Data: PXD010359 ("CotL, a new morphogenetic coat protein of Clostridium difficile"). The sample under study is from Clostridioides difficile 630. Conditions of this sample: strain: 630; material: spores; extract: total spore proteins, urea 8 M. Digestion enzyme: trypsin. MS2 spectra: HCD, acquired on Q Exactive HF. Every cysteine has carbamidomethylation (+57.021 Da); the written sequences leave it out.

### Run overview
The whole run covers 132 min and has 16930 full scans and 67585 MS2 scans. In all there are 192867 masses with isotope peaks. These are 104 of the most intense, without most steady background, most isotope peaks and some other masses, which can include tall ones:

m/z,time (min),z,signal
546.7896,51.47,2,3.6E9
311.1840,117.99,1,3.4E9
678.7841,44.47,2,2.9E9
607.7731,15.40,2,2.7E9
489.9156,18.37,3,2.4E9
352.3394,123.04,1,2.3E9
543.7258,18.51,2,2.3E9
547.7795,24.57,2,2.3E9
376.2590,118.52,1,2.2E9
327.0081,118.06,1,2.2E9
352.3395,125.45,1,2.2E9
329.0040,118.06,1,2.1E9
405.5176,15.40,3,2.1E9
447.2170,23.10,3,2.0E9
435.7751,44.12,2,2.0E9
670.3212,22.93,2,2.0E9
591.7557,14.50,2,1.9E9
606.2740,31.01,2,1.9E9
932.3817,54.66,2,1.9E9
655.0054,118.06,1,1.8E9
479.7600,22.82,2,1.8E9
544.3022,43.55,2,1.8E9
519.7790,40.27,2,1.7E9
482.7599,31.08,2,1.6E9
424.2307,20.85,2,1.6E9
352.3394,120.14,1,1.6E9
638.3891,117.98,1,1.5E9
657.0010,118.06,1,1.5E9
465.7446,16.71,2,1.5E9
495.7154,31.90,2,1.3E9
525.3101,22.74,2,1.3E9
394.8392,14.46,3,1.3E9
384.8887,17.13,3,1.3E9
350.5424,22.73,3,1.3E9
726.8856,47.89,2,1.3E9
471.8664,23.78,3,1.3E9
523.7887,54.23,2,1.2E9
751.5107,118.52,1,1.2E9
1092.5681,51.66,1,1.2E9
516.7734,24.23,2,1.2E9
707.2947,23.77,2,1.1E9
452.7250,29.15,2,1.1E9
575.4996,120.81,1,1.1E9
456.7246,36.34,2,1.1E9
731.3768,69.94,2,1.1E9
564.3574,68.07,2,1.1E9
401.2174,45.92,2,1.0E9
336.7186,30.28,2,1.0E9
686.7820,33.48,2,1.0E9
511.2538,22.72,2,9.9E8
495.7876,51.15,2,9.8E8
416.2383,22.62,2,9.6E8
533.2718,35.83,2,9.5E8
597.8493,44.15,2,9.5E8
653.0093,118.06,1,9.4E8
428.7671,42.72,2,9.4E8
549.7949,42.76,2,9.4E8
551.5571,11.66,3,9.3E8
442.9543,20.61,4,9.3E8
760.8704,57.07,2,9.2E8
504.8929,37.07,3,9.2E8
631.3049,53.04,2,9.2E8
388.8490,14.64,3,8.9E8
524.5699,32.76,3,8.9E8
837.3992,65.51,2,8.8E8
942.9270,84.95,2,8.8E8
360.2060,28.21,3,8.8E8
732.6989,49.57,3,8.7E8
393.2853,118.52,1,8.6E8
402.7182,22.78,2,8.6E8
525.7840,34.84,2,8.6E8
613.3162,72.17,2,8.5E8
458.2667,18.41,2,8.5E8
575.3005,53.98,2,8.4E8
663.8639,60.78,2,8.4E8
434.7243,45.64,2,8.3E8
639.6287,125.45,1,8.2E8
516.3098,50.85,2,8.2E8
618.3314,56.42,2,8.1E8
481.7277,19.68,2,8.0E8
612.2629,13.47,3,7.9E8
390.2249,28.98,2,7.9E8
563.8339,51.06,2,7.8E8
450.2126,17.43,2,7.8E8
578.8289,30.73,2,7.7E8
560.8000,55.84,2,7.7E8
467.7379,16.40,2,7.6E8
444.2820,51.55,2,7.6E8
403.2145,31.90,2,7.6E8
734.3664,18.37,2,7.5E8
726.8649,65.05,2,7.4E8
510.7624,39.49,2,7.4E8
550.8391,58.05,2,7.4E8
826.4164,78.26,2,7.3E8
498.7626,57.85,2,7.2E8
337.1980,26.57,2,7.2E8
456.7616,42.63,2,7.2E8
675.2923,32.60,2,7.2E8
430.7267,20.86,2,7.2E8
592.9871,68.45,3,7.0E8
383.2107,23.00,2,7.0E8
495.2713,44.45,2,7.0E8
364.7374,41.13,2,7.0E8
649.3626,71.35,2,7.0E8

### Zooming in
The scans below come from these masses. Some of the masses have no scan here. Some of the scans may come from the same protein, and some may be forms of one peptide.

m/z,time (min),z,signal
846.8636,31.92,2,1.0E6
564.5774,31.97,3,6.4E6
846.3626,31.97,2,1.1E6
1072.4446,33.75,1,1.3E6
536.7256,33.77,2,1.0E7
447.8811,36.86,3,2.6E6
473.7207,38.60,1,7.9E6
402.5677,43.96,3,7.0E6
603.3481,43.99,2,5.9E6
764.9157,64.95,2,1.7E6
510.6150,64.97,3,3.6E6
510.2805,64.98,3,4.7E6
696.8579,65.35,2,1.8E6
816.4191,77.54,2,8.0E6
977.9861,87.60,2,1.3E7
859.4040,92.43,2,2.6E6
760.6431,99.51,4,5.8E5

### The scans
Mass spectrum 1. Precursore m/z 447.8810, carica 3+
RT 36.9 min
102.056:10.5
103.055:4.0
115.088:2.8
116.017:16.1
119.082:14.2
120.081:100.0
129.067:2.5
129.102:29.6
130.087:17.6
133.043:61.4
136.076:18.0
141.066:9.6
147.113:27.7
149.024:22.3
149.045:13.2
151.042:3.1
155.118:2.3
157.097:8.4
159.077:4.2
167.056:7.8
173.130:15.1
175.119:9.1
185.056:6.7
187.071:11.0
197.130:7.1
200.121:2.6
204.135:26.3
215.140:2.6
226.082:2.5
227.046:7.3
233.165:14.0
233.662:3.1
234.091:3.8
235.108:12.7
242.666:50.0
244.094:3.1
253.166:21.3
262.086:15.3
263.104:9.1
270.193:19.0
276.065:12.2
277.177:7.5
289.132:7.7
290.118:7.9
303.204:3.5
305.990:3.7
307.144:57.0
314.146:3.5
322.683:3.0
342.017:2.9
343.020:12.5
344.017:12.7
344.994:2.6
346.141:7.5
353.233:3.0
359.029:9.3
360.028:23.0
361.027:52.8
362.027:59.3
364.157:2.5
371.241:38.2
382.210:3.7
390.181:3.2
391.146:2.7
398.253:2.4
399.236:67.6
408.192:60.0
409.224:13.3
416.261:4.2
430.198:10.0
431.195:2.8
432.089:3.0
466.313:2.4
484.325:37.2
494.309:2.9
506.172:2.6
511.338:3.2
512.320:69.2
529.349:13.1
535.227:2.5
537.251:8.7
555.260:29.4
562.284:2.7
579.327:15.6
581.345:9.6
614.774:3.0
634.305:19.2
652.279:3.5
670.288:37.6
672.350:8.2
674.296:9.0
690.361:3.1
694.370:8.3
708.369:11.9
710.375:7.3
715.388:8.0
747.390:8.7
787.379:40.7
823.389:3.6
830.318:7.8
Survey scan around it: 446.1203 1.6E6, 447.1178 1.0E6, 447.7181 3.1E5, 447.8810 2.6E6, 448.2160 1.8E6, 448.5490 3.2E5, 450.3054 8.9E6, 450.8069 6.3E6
Labelled peaks: 147.113: y1; 307.144: y2; 408.192: y3; 555.260: y4; 670.288: y5; 830.318: y6; 614.774: y9++; 270.193: b2; 399.236: b3; 200.121: b3++; 512.320: b4; 672.350: b5; 787.379: b6; 129.102: y1-H2O; 130.087: y1-NH3; 289.132: y2-H2O; 290.118: y2-NH3; 390.181: y3-H2O; 537.251: y4-H2O; 652.279: y5-H2O; 253.166: b2-NH3; 382.210: b3-NH3; 494.309: b4-H2O; 371.241: a3; 484.325: a4; 234.091: int(TC-CO); 235.108: int(DF-CO); 262.086: int(TC); 263.104: int(DF); 276.065: int(CD); 102.056: immonium E; 120.081: immonium F; 133.043: immonium C(cam)
Candidate: IREICDFTCK, very high, 99%
Source protein: Peptidase, M20D family (CD630_13980, Q18BR9)

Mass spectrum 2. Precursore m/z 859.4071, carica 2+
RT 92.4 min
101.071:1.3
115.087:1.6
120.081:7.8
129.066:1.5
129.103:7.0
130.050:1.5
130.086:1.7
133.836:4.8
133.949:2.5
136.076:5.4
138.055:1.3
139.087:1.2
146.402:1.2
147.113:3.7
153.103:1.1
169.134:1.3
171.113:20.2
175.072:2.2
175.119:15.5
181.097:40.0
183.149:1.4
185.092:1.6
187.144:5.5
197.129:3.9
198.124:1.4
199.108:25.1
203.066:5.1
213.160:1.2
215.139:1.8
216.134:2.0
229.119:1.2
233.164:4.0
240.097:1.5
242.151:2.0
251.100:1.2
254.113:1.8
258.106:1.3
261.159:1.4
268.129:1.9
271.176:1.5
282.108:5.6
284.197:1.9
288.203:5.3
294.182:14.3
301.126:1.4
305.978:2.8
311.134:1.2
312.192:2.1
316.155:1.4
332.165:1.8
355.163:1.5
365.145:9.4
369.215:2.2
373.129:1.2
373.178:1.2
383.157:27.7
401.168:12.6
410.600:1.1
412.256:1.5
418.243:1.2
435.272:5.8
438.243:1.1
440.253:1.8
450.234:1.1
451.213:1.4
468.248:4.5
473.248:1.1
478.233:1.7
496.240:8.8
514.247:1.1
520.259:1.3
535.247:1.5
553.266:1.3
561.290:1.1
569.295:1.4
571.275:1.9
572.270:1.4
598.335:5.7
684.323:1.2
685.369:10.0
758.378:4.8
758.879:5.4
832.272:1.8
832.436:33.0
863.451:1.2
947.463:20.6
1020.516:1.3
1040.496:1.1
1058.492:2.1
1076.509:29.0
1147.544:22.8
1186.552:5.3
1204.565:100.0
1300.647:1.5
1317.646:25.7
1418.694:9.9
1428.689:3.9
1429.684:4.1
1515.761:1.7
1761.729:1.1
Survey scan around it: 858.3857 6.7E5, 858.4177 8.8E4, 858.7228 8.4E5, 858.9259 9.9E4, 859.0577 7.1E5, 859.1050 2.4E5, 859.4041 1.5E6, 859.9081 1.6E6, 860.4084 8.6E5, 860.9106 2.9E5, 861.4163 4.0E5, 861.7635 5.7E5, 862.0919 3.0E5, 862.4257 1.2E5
Labelled peaks: 175.119: y1; 288.203: y2; 435.272: y3; 598.335: y4; 685.369: y5; 832.436: y6; 947.463: y7; 1076.509: y8; 1147.544: y9; 1204.565: y10; 1317.646: y11; 1418.694: y12; 1515.761: y13; 758.378: y13++; 203.066: b2; 401.168: b4; 514.247: b5; 571.275: b6; 271.176: y2-NH3; 418.243: y3-NH3; 1058.492: y8-H2O; 1186.552: y10-H2O; 282.108: b3-H2O; 383.157: b4-H2O; 496.240: b5-H2O; 553.266: b6-H2O; 175.072: a2; 101.071: int(GA-CO); 129.066: int(GA); 171.113: int(LG); 181.097: int(PT-H2O); 185.092: int(SP); 187.144: int(TL-CO); 197.129: int(TL-H2O); 199.108: int(PT); 215.139: int(TL); 233.164: int(FL-CO); 242.151: int(LGA); 261.159: int(FL); 294.182: int(PTL-H2O); 312.192: int(PTL); 369.215: int(PTLG); 440.253: int(PTLGA); 569.295: int(PTLGAE); 120.081: immonium F; 136.076: immonium Y; 758.879: y13++ M+1
Candidate: DSPTLGAEDFSYFLR, very high, 99%
Source protein: Peptidase, M20D family (CD630_13980, Q18BR9)

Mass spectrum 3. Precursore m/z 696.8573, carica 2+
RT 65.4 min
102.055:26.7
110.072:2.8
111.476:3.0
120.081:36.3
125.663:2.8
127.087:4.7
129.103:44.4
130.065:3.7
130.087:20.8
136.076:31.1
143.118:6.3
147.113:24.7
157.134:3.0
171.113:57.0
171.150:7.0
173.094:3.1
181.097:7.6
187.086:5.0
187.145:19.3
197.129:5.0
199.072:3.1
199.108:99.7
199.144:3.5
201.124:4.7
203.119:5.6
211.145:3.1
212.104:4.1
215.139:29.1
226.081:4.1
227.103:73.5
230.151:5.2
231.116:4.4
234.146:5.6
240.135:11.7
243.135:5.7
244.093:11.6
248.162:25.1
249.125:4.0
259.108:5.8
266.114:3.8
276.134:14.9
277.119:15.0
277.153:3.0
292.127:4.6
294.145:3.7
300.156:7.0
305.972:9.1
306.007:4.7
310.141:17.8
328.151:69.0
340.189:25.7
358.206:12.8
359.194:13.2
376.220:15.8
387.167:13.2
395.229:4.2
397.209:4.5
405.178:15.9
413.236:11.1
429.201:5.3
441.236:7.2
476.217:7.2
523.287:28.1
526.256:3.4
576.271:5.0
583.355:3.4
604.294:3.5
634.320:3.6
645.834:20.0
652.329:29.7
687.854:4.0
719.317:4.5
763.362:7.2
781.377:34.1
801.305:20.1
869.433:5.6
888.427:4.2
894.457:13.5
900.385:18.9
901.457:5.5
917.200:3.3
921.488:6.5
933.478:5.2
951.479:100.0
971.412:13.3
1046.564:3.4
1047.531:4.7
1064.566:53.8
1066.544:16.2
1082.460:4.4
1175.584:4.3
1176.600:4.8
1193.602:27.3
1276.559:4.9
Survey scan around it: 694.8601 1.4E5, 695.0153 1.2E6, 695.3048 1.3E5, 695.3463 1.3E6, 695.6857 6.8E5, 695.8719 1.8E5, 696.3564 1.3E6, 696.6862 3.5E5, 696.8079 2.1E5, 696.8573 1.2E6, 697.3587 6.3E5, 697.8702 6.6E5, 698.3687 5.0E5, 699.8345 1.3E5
Labelled peaks: 147.113: y1; 248.162: y2; 376.220: y3; 523.287: y4; 652.329: y5; 781.377: y6; 894.457: y7; 951.479: y8; 1064.566: y9; 1193.602: y10; 645.834: y11++; 199.108: b2; 328.151: b3; 441.236: b4; 869.433: b8; 129.103: y1-H2O; 130.087: y1-NH3; 230.151: y2-H2O; 358.206: y3-H2O; 359.194: y3-NH3; 634.320: y5-H2O; 763.362: y6-H2O; 933.478: y8-H2O; 1046.564: y9-H2O; 1047.531: y9-NH3; 1175.584: y10-H2O; 181.097: b2-H2O; 310.141: b3-H2O; 171.113: a2; 300.156: a3; 215.139: int(EL-CO); 227.103: int(PE); 243.135: int(EL); 249.125: int(EF-CO); 259.108: int(EF-H2O); 276.134: int(FQ); 277.119: int(EF); 340.189: int(PEL); 387.167: int(EFQ-H2O); 397.209: int(PELG); 405.178: int(EFQ); 429.201: int(GLEE); 102.055: immonium E; 120.081: immonium F
Candidate: TPELGLEEFQTK picked at isotope +1, very high, 99%
Source protein: Peptidase, M20D family (CD630_13980, Q18BR9)

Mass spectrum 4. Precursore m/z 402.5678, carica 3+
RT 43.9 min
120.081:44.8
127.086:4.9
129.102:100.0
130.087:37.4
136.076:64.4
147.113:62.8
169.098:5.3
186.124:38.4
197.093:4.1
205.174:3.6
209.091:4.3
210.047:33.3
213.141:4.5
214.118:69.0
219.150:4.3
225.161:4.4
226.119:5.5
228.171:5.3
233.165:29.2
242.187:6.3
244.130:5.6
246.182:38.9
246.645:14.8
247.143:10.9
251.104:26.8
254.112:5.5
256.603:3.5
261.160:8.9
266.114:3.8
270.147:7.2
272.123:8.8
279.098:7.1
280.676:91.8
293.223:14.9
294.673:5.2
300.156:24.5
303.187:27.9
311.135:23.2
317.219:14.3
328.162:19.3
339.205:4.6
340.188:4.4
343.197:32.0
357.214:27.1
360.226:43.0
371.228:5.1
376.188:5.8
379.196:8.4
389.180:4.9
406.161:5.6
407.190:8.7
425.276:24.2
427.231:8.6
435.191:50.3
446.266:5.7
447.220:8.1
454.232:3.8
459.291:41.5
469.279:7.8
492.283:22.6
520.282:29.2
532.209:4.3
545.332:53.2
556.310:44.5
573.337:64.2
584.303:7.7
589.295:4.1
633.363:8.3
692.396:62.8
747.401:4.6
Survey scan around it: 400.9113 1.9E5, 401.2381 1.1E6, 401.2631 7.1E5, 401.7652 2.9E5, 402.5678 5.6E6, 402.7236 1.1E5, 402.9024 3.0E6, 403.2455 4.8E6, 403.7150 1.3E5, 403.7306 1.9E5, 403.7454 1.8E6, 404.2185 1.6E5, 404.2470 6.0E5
Labelled peaks: 147.113: y1; 246.182: y2; 360.226: y3; 459.291: y4; 573.337: y5; 242.187: b2; 357.214: b3; 520.282: b4; 633.363: b5; 747.401: b6; 129.102: y1-H2O; 130.087: y1-NH3; 228.171: y2-H2O; 343.197: y3-NH3; 556.310: y5-NH3; 225.161: b2-NH3; 339.205: b3-H2O; 340.188: b3-NH3; 492.283: a4; 328.162: int(NVN); 407.190: int(KDY); 427.231: int(NVNV); 136.076: immonium Y
Candidate: LKDYLNVNVK, very high, 99%
Source protein: Peptidase, M20D family (CD630_13980, Q18BR9)

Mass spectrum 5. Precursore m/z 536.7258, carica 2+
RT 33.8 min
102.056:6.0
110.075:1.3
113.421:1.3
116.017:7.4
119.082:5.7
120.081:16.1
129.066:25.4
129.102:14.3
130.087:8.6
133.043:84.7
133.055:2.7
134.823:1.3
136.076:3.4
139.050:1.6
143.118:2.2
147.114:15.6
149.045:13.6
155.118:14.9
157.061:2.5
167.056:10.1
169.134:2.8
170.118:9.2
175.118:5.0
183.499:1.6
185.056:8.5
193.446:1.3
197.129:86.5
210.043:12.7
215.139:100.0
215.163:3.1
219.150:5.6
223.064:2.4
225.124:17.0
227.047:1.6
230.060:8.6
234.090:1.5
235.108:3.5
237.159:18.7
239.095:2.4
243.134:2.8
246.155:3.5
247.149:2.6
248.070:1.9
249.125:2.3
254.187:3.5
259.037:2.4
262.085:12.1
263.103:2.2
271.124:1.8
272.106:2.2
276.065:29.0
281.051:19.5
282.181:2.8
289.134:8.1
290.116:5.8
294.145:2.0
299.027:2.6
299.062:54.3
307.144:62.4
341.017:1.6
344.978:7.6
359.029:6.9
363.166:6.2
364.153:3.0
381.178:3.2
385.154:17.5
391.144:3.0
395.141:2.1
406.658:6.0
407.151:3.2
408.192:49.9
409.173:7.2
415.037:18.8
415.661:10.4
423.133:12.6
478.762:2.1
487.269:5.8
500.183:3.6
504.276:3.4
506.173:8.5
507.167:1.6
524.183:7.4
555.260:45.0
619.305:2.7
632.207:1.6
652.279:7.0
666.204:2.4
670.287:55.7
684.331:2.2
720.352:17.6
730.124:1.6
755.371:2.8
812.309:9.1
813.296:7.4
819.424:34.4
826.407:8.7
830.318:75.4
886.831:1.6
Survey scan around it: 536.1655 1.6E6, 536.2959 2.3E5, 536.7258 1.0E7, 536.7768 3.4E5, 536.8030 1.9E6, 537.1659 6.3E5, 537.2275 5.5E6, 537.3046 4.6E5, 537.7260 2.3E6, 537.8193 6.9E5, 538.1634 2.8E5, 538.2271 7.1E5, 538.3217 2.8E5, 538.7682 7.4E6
Relative to scan 1, the neutral mass is about 269.18 Da lighter. The peaks in common include that scan's y1, y2, y3, y4, y5 and y6. Shifted by that mass: scan 1's b4 to 243.134 (b2 here).
Labelled peaks: 147.114: y1; 307.144: y2; 408.192: y3; 555.260: y4; 670.287: y5; 830.318: y6; 415.661: y6++; 243.134: b2; 129.102: y1-H2O; 130.087: y1-NH3; 289.134: y2-H2O; 290.116: y2-NH3; 652.279: y5-H2O; 812.309: y6-H2O; 813.296: y6-NH3; 406.658: y6-H2O++; 407.151: y6-NH3++; 225.124: b2-H2O; 385.154: b3-H2O; 500.183: b4-H2O; 102.056: a1; 215.139: a2; 234.090: int(TC-CO); 235.108: int(DF-CO); 248.070: int(CD-CO); 249.125: int(FT); 262.085: int(TC); 263.103: int(DF); 276.065: int(CD); 364.153: int(DFT); 423.133: int(CDF); 524.183: int(CDFT); 120.081: immonium F; 133.043: immonium C(cam)
Candidate: EICDFTCK, very high, 99%
Source protein: Peptidase, M20D family (CD630_13980, Q18BR9)

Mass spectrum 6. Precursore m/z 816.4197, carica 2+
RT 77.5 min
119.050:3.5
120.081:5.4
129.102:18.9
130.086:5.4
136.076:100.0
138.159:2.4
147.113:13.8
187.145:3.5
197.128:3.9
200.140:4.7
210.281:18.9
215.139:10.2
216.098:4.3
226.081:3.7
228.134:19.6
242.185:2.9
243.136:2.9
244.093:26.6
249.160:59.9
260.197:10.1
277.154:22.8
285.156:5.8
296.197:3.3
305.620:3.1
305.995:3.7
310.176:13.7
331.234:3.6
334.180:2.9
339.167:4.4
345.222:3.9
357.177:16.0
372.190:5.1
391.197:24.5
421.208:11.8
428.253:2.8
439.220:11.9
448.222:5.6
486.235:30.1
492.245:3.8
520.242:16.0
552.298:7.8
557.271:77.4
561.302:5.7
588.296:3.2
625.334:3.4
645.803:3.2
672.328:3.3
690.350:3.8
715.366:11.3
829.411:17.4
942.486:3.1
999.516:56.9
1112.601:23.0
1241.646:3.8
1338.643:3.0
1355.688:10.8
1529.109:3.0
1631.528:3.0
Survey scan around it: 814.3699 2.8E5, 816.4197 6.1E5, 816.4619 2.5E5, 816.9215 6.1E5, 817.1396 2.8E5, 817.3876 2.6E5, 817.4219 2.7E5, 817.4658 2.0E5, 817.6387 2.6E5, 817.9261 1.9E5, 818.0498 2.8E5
Labelled peaks: 147.113: y1; 310.176: y2; 439.220: y3; 552.298: y4; 715.366: y5; 829.411: y6; 942.486: y7; 999.516: y8; 1112.601: y9; 1241.646: y10; 1355.688: y11; 277.154: b2; 391.197: b3; 520.242: b4; 690.350: b6; 129.102: y1-H2O; 130.086: y1-NH3; 421.208: y3-H2O; 1338.643: y11-NH3; 672.328: b6-H2O; 249.160: a2; 492.245: a4; 200.140: int(LN-CO); 215.139: int(EI-CO); 216.098: int(NE-CO); 226.081: int(NE-H2O); 228.134: int(LN); 243.136: int(EI); 244.093: int(NE); 285.156: int(GIN); 339.167: int(LNE-H2O); 357.177: int(LNE); 448.222: int(GINY); 136.076: immonium Y
Candidate: YLNEIGINYIEYK, very high, 99%
Source protein: Peptidase, M20D family (CD630_13980, Q18BR9)

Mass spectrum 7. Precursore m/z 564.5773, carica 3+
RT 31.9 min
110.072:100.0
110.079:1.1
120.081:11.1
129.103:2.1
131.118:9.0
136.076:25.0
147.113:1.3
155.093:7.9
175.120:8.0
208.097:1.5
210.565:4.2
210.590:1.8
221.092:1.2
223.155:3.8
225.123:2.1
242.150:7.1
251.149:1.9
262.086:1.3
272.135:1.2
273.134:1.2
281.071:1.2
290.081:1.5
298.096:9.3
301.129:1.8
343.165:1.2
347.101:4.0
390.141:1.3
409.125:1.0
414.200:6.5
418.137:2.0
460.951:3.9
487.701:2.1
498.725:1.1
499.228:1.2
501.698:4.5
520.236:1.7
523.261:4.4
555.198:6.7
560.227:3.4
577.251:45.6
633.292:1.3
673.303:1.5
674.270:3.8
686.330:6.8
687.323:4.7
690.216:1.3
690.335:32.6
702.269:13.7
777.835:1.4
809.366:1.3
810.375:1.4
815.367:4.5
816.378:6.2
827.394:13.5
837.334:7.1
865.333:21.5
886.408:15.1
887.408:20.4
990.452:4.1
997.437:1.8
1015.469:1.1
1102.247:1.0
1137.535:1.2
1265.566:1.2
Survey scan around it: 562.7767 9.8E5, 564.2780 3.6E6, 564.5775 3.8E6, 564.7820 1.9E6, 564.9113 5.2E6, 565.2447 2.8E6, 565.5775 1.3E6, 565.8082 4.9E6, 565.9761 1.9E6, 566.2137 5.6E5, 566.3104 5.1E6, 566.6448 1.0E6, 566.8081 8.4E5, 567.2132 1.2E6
Labelled peaks: 175.120: y1; 520.236: y4; 577.251: y5; 690.335: y6; 827.394: y7; 414.200: y7++; 990.452: y8; 1137.535: y9; 1265.566: y11; 633.292: y11++; 777.835: y13++; 298.096: b2; 555.198: b5; 702.269: b6; 865.333: b7; 501.698: b8++; 272.135: y2-NH3; 560.227: y5-NH3; 673.303: y6-NH3; 810.375: y7-NH3; 409.125: b3-H2O; 674.270: a6; 837.334: a7; 223.155: int(HL-CO); 251.149: int(HL); 262.086: int(CE-CO); 273.134: int(YH-CO); 290.081: int(CE); 301.129: int(YH); 347.101: int(CEG); 418.137: int(CEGA); 110.072: immonium H; 120.081: immonium F; 136.076: immonium Y
Candidate: HCEGAFYHLGCANR, very high, 99%
Source protein: Peptidase, M20D family (CD630_13980, Q18BR9)

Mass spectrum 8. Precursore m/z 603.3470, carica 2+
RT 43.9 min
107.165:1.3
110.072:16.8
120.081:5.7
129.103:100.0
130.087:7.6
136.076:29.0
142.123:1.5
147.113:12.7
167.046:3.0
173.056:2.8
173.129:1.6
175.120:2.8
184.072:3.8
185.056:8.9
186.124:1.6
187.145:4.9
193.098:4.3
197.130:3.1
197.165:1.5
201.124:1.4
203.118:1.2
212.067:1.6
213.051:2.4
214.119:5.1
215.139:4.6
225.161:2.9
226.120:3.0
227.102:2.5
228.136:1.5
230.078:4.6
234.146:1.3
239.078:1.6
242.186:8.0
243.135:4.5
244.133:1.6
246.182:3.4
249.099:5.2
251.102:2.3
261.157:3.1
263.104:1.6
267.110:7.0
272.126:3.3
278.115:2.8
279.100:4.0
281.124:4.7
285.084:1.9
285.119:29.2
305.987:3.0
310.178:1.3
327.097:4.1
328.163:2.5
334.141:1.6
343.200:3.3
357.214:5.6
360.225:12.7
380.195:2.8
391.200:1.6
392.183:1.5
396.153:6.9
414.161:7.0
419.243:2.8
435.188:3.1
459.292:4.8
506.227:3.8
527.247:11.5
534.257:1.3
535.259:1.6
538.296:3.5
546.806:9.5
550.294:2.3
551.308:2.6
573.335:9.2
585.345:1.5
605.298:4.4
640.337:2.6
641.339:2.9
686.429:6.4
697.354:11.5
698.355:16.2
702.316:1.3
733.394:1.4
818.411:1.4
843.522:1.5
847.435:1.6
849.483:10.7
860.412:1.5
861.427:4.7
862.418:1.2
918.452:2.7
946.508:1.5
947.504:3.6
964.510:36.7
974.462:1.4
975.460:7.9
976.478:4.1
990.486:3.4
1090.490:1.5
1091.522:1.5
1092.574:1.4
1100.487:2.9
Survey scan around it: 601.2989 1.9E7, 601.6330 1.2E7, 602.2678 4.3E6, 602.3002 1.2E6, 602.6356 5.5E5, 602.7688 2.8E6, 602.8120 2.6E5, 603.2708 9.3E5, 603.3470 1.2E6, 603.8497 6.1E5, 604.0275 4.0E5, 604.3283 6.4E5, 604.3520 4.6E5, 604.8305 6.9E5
The same neutral mass as scan 4, at another charge and at about the same time. Shared peaks include that scan's b2, b3, y1, y2, y3, y4 and y5.
Labelled peaks: 147.113: y1; 246.182: y2; 360.225: y3; 459.292: y4; 573.335: y5; 849.483: y7; 964.510: y8; 546.806: y9++; 242.186: b2; 357.214: b3; 129.103: y1-H2O; 130.087: y1-NH3; 343.200: y3-NH3; 946.508: y8-H2O; 538.296: y9-NH3++; 225.161: b2-NH3; 328.163: int(NVN); 391.200: int(YLN); 392.183: int(DYL); 506.227: int(DYLN); 136.076: immonium Y
Candidate: LKDYLNVNVK, very high, 99%
Source protein: Peptidase, M20D family (CD630_13980, Q18BR9)

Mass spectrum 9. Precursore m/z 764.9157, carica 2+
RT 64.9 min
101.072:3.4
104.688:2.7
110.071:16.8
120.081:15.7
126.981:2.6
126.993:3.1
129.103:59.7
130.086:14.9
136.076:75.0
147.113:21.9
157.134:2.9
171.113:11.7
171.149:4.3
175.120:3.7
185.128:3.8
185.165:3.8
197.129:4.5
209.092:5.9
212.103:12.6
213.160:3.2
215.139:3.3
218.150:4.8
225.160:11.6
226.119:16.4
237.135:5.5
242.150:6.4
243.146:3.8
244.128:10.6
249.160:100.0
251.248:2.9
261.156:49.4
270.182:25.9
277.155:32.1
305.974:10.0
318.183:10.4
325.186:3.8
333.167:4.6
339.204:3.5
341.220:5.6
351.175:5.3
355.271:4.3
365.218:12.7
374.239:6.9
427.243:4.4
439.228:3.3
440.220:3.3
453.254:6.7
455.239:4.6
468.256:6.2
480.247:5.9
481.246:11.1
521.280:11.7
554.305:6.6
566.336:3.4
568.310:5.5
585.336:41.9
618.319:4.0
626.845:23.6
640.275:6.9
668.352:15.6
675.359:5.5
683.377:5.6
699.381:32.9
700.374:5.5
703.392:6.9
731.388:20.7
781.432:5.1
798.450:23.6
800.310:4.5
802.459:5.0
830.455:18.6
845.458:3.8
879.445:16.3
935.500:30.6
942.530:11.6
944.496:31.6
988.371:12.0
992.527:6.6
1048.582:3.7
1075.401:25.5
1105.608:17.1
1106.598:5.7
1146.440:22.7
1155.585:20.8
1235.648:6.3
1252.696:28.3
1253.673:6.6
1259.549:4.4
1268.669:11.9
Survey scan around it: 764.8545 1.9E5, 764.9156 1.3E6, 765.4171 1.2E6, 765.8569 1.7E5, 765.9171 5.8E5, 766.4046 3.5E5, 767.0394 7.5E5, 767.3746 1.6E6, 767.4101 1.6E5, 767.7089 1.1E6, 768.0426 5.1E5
Labelled peaks: 147.113: y1; 261.156: y2; 374.239: y3; 585.336: y5; 699.381: y6; 798.450: y7; 935.500: y8; 468.256: y8++; 1048.582: y9; 1105.608: y10; 1252.696: y11; 626.845: y11++; 683.377: y12++; 277.155: b2; 481.246: b4; 731.388: b6; 830.455: b7; 944.496: b8; 521.280: b9++; 1155.585: b10; 1268.669: b11; 129.103: y1-H2O; 130.086: y1-NH3; 243.146: y2-H2O; 244.128: y2-NH3; 568.310: y5-NH3; 781.432: y7-NH3; 1235.648: y11-NH3; 618.319: y11-NH3++; 249.160: a2; 703.392: a6; 802.459: a7; 171.113: int(GL); 212.103: int(NP); 237.135: int(HV); 318.183: int(IFG); 325.186: int(PNI); 351.175: int(HVN); 439.228: int(NPNI); 455.239: int(FGLH); 110.071: immonium H; 120.081: immonium F; 136.076: immonium Y
Candidate: YIFGLHVNPNINK, very high, 99%
Source protein: Peptidase, M20D family (CD630_13980, Q18BR9)

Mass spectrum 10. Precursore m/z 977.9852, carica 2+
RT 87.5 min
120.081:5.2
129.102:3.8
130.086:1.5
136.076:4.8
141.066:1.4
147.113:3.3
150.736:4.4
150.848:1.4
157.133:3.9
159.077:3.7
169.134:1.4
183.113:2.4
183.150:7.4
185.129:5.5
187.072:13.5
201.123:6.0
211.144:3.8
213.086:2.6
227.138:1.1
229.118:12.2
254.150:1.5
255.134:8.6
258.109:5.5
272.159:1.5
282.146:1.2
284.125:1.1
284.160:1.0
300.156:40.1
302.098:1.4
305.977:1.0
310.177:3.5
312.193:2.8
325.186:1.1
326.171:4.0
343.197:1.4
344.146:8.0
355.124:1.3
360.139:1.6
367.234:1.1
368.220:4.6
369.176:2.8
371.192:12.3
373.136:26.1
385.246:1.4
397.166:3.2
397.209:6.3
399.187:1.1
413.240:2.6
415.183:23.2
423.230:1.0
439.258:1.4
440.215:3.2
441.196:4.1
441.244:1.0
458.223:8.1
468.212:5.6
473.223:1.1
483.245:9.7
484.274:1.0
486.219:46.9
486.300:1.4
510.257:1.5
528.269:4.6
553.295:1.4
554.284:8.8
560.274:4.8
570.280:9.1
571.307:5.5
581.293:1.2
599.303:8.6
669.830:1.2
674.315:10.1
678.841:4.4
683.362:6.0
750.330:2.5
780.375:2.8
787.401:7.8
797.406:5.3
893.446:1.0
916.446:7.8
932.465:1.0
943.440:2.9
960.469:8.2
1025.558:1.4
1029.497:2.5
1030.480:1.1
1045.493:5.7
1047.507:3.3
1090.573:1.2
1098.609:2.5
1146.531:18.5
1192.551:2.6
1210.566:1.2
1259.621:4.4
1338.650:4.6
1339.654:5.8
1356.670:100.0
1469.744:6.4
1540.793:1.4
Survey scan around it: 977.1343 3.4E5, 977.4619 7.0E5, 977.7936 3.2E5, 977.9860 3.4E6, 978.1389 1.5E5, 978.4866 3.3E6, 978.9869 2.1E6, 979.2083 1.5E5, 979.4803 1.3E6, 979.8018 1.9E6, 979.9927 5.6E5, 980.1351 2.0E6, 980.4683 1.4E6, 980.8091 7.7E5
Labelled peaks: 147.113: y1; 310.177: y2; 397.209: y3; 560.274: y4; 674.315: y5; 787.401: y6; 916.446: y7; 1045.493: y8; 1146.531: y9; 1259.621: y10; 1356.670: y11; 678.841: y11++; 1469.744: y12; 1540.793: y13; 187.072: b2; 300.156: b3; 415.183: b4; 486.219: b5; 599.303: b6; 129.102: y1-H2O; 130.086: y1-NH3; 1338.650: y11-H2O; 1339.654: y11-NH3; 669.830: y11-H2O++; 282.146: b3-H2O; 468.212: b5-H2O; 581.293: b6-H2O; 159.077: a2; 272.159: a3; 458.223: a5; 571.307: a6; 157.133: int(AL-CO); 183.150: int(LP-CO); 185.129: int(AL); 201.123: int(DI-CO); 211.144: int(LP); 229.118: int(DI); 312.193: int(PIT); 344.146: int(DID); 360.139: int(TEE); 413.240: int(IDAL); 473.223: int(ITEE); 570.280: int(PITEE); 683.362: int(PITEEL); 136.076: immonium Y
Candidate: ADIDALPITEELNYSYK, very high, 99%
Source protein: Peptidase, M20D family (CD630_13980, Q18BR9)

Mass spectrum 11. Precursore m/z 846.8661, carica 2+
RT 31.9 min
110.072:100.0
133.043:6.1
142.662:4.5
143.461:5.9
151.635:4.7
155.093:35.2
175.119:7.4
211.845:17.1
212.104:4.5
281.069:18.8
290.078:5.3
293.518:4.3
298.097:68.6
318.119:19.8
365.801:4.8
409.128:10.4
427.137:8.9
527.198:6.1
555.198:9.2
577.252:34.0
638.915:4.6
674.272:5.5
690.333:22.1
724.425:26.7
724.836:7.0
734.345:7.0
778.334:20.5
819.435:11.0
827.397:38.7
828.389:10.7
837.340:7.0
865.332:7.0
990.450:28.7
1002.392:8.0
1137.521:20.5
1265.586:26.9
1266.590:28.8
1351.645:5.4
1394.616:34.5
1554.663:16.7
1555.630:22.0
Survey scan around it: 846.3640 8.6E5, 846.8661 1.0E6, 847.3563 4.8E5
Labelled peaks: 175.119: y1; 577.252: y5; 690.333: y6; 827.397: y7; 990.450: y8; 1137.521: y9; 1265.586: y11; 1394.616: y12; 1554.663: y13; 298.097: b2; 427.137: b3; 555.198: b5; 865.332: b7; 1002.392: b8; 409.128: b3-H2O; 837.340: a7; 290.078: int(CE); 110.072: immonium H; 133.043: immonium C(cam); 1266.590: y11 M+1
Candidate: HCEGAFYHLGCANR picked at isotope +1, very high, 99%
Source protein: Peptidase, M20D family (CD630_13980, Q18BR9)

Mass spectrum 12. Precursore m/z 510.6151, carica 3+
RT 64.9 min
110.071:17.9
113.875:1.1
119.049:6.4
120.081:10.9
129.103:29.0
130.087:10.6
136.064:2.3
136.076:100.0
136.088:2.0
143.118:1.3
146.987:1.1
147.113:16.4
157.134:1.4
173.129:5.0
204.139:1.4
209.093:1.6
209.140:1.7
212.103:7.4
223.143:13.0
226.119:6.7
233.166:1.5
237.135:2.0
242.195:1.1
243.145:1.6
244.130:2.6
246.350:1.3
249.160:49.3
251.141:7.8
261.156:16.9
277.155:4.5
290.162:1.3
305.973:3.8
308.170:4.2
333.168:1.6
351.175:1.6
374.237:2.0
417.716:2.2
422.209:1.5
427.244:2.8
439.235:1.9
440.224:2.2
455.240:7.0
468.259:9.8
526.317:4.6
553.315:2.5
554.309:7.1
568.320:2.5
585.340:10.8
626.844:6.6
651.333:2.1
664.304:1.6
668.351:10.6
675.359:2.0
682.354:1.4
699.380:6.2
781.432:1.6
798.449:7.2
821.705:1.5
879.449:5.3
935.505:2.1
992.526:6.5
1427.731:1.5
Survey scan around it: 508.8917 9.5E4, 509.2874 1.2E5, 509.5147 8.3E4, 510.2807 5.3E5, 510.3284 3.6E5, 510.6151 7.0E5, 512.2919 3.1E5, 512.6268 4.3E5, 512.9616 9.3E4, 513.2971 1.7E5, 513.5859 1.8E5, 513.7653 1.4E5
Labelled peaks: 147.113: y1; 261.156: y2; 374.237: y3; 585.340: y5; 699.380: y6; 798.449: y7; 935.505: y8; 468.259: y8++; 553.315: y10++; 626.844: y11++; 277.155: b2; 129.103: y1-H2O; 130.087: y1-NH3; 243.145: y2-H2O; 244.130: y2-NH3; 682.354: y6-NH3; 781.432: y7-NH3; 249.160: a2; 209.140: int(HV-CO); 212.103: int(NP); 237.135: int(HV); 308.170: int(GLH); 455.240: int(FGLH); 110.071: immonium H; 120.081: immonium F; 136.076: immonium Y
Candidate: YIFGLHVNPNINK picked at isotope +1, very high, 99%
Source protein: Peptidase, M20D family (CD630_13980, Q18BR9)

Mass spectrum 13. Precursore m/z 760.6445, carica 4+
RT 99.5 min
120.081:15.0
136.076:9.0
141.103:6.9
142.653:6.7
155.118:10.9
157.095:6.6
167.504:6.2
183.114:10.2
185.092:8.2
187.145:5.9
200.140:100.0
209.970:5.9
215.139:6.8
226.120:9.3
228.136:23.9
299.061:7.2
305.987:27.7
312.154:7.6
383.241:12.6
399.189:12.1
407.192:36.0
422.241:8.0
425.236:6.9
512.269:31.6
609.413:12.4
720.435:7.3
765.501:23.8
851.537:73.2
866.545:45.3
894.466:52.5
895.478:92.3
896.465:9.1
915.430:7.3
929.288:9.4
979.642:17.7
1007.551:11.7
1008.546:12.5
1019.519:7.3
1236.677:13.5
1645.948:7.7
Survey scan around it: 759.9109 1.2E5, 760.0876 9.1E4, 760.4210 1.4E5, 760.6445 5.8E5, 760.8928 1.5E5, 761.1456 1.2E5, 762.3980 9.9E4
Labelled peaks: 383.241: y3; 609.413: y5; 765.501: y7; 866.545: y8; 979.642: y9; 228.136: b2; 312.154: b3-NH3; 399.189: b4-NH3; 200.140: a2; 120.081: immonium F
Candidate: NITSPLHTSTFDIDEDCLITGVILHVK picked at isotope +1, low, 60%; or none of these, low, 40%
Source protein: Peptidase, M20D family (CD630_13980, Q18BR9), if the peptide is right

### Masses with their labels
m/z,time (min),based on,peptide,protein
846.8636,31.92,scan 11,HCEGAFYHLGCANR picked at isotope +1,"Peptidase, M20D family (Q18BR9)"
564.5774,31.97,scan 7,HCEGAFYHLGCANR,"Peptidase, M20D family (Q18BR9)"
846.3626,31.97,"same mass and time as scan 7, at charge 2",HCEGAFYHLGCANR,"Peptidase, M20D family (Q18BR9)"
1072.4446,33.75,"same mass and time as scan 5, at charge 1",EICDFTCK,"Peptidase, M20D family (Q18BR9)"
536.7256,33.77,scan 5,EICDFTCK,"Peptidase, M20D family (Q18BR9)"
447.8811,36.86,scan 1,IREICDFTCK,"Peptidase, M20D family (Q18BR9)"
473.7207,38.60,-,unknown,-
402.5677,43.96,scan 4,LKDYLNVNVK,"Peptidase, M20D family (Q18BR9)"
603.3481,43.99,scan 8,LKDYLNVNVK,"Peptidase, M20D family (Q18BR9)"
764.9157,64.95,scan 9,YIFGLHVNPNINK,"Peptidase, M20D family (Q18BR9)"
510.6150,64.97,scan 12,YIFGLHVNPNINK picked at isotope +1,"Peptidase, M20D family (Q18BR9)"
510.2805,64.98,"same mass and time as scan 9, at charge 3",YIFGLHVNPNINK,"Peptidase, M20D family (Q18BR9)"
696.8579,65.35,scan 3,TPELGLEEFQTK picked at isotope +1,"Peptidase, M20D family (Q18BR9)"
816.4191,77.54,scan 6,YLNEIGINYIEYK,"Peptidase, M20D family (Q18BR9)"
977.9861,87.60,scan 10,ADIDALPITEELNYSYK,"Peptidase, M20D family (Q18BR9)"
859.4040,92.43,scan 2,DSPTLGAEDFSYFLR,"Peptidase, M20D family (Q18BR9)"
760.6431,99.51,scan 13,NITSPLHTSTFDIDEDCLITGVILHVK picked at isotope +1 (uncertain),"Peptidase, M20D family (Q18BR9), if the peptide is right"

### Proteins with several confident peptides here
- Scans 1, 2, 3, 4, 5, 6, 7, 8, 9, 10, 11 and 12: 9 peptides of Peptidase, M20D family (CD630_13980, Q18BR9). These scans cover residues 28-39, 45-57, 79-95, 124-133, 162-174, 277-286 and 330-358 of its 392 residues. Scan 13 may belong here too.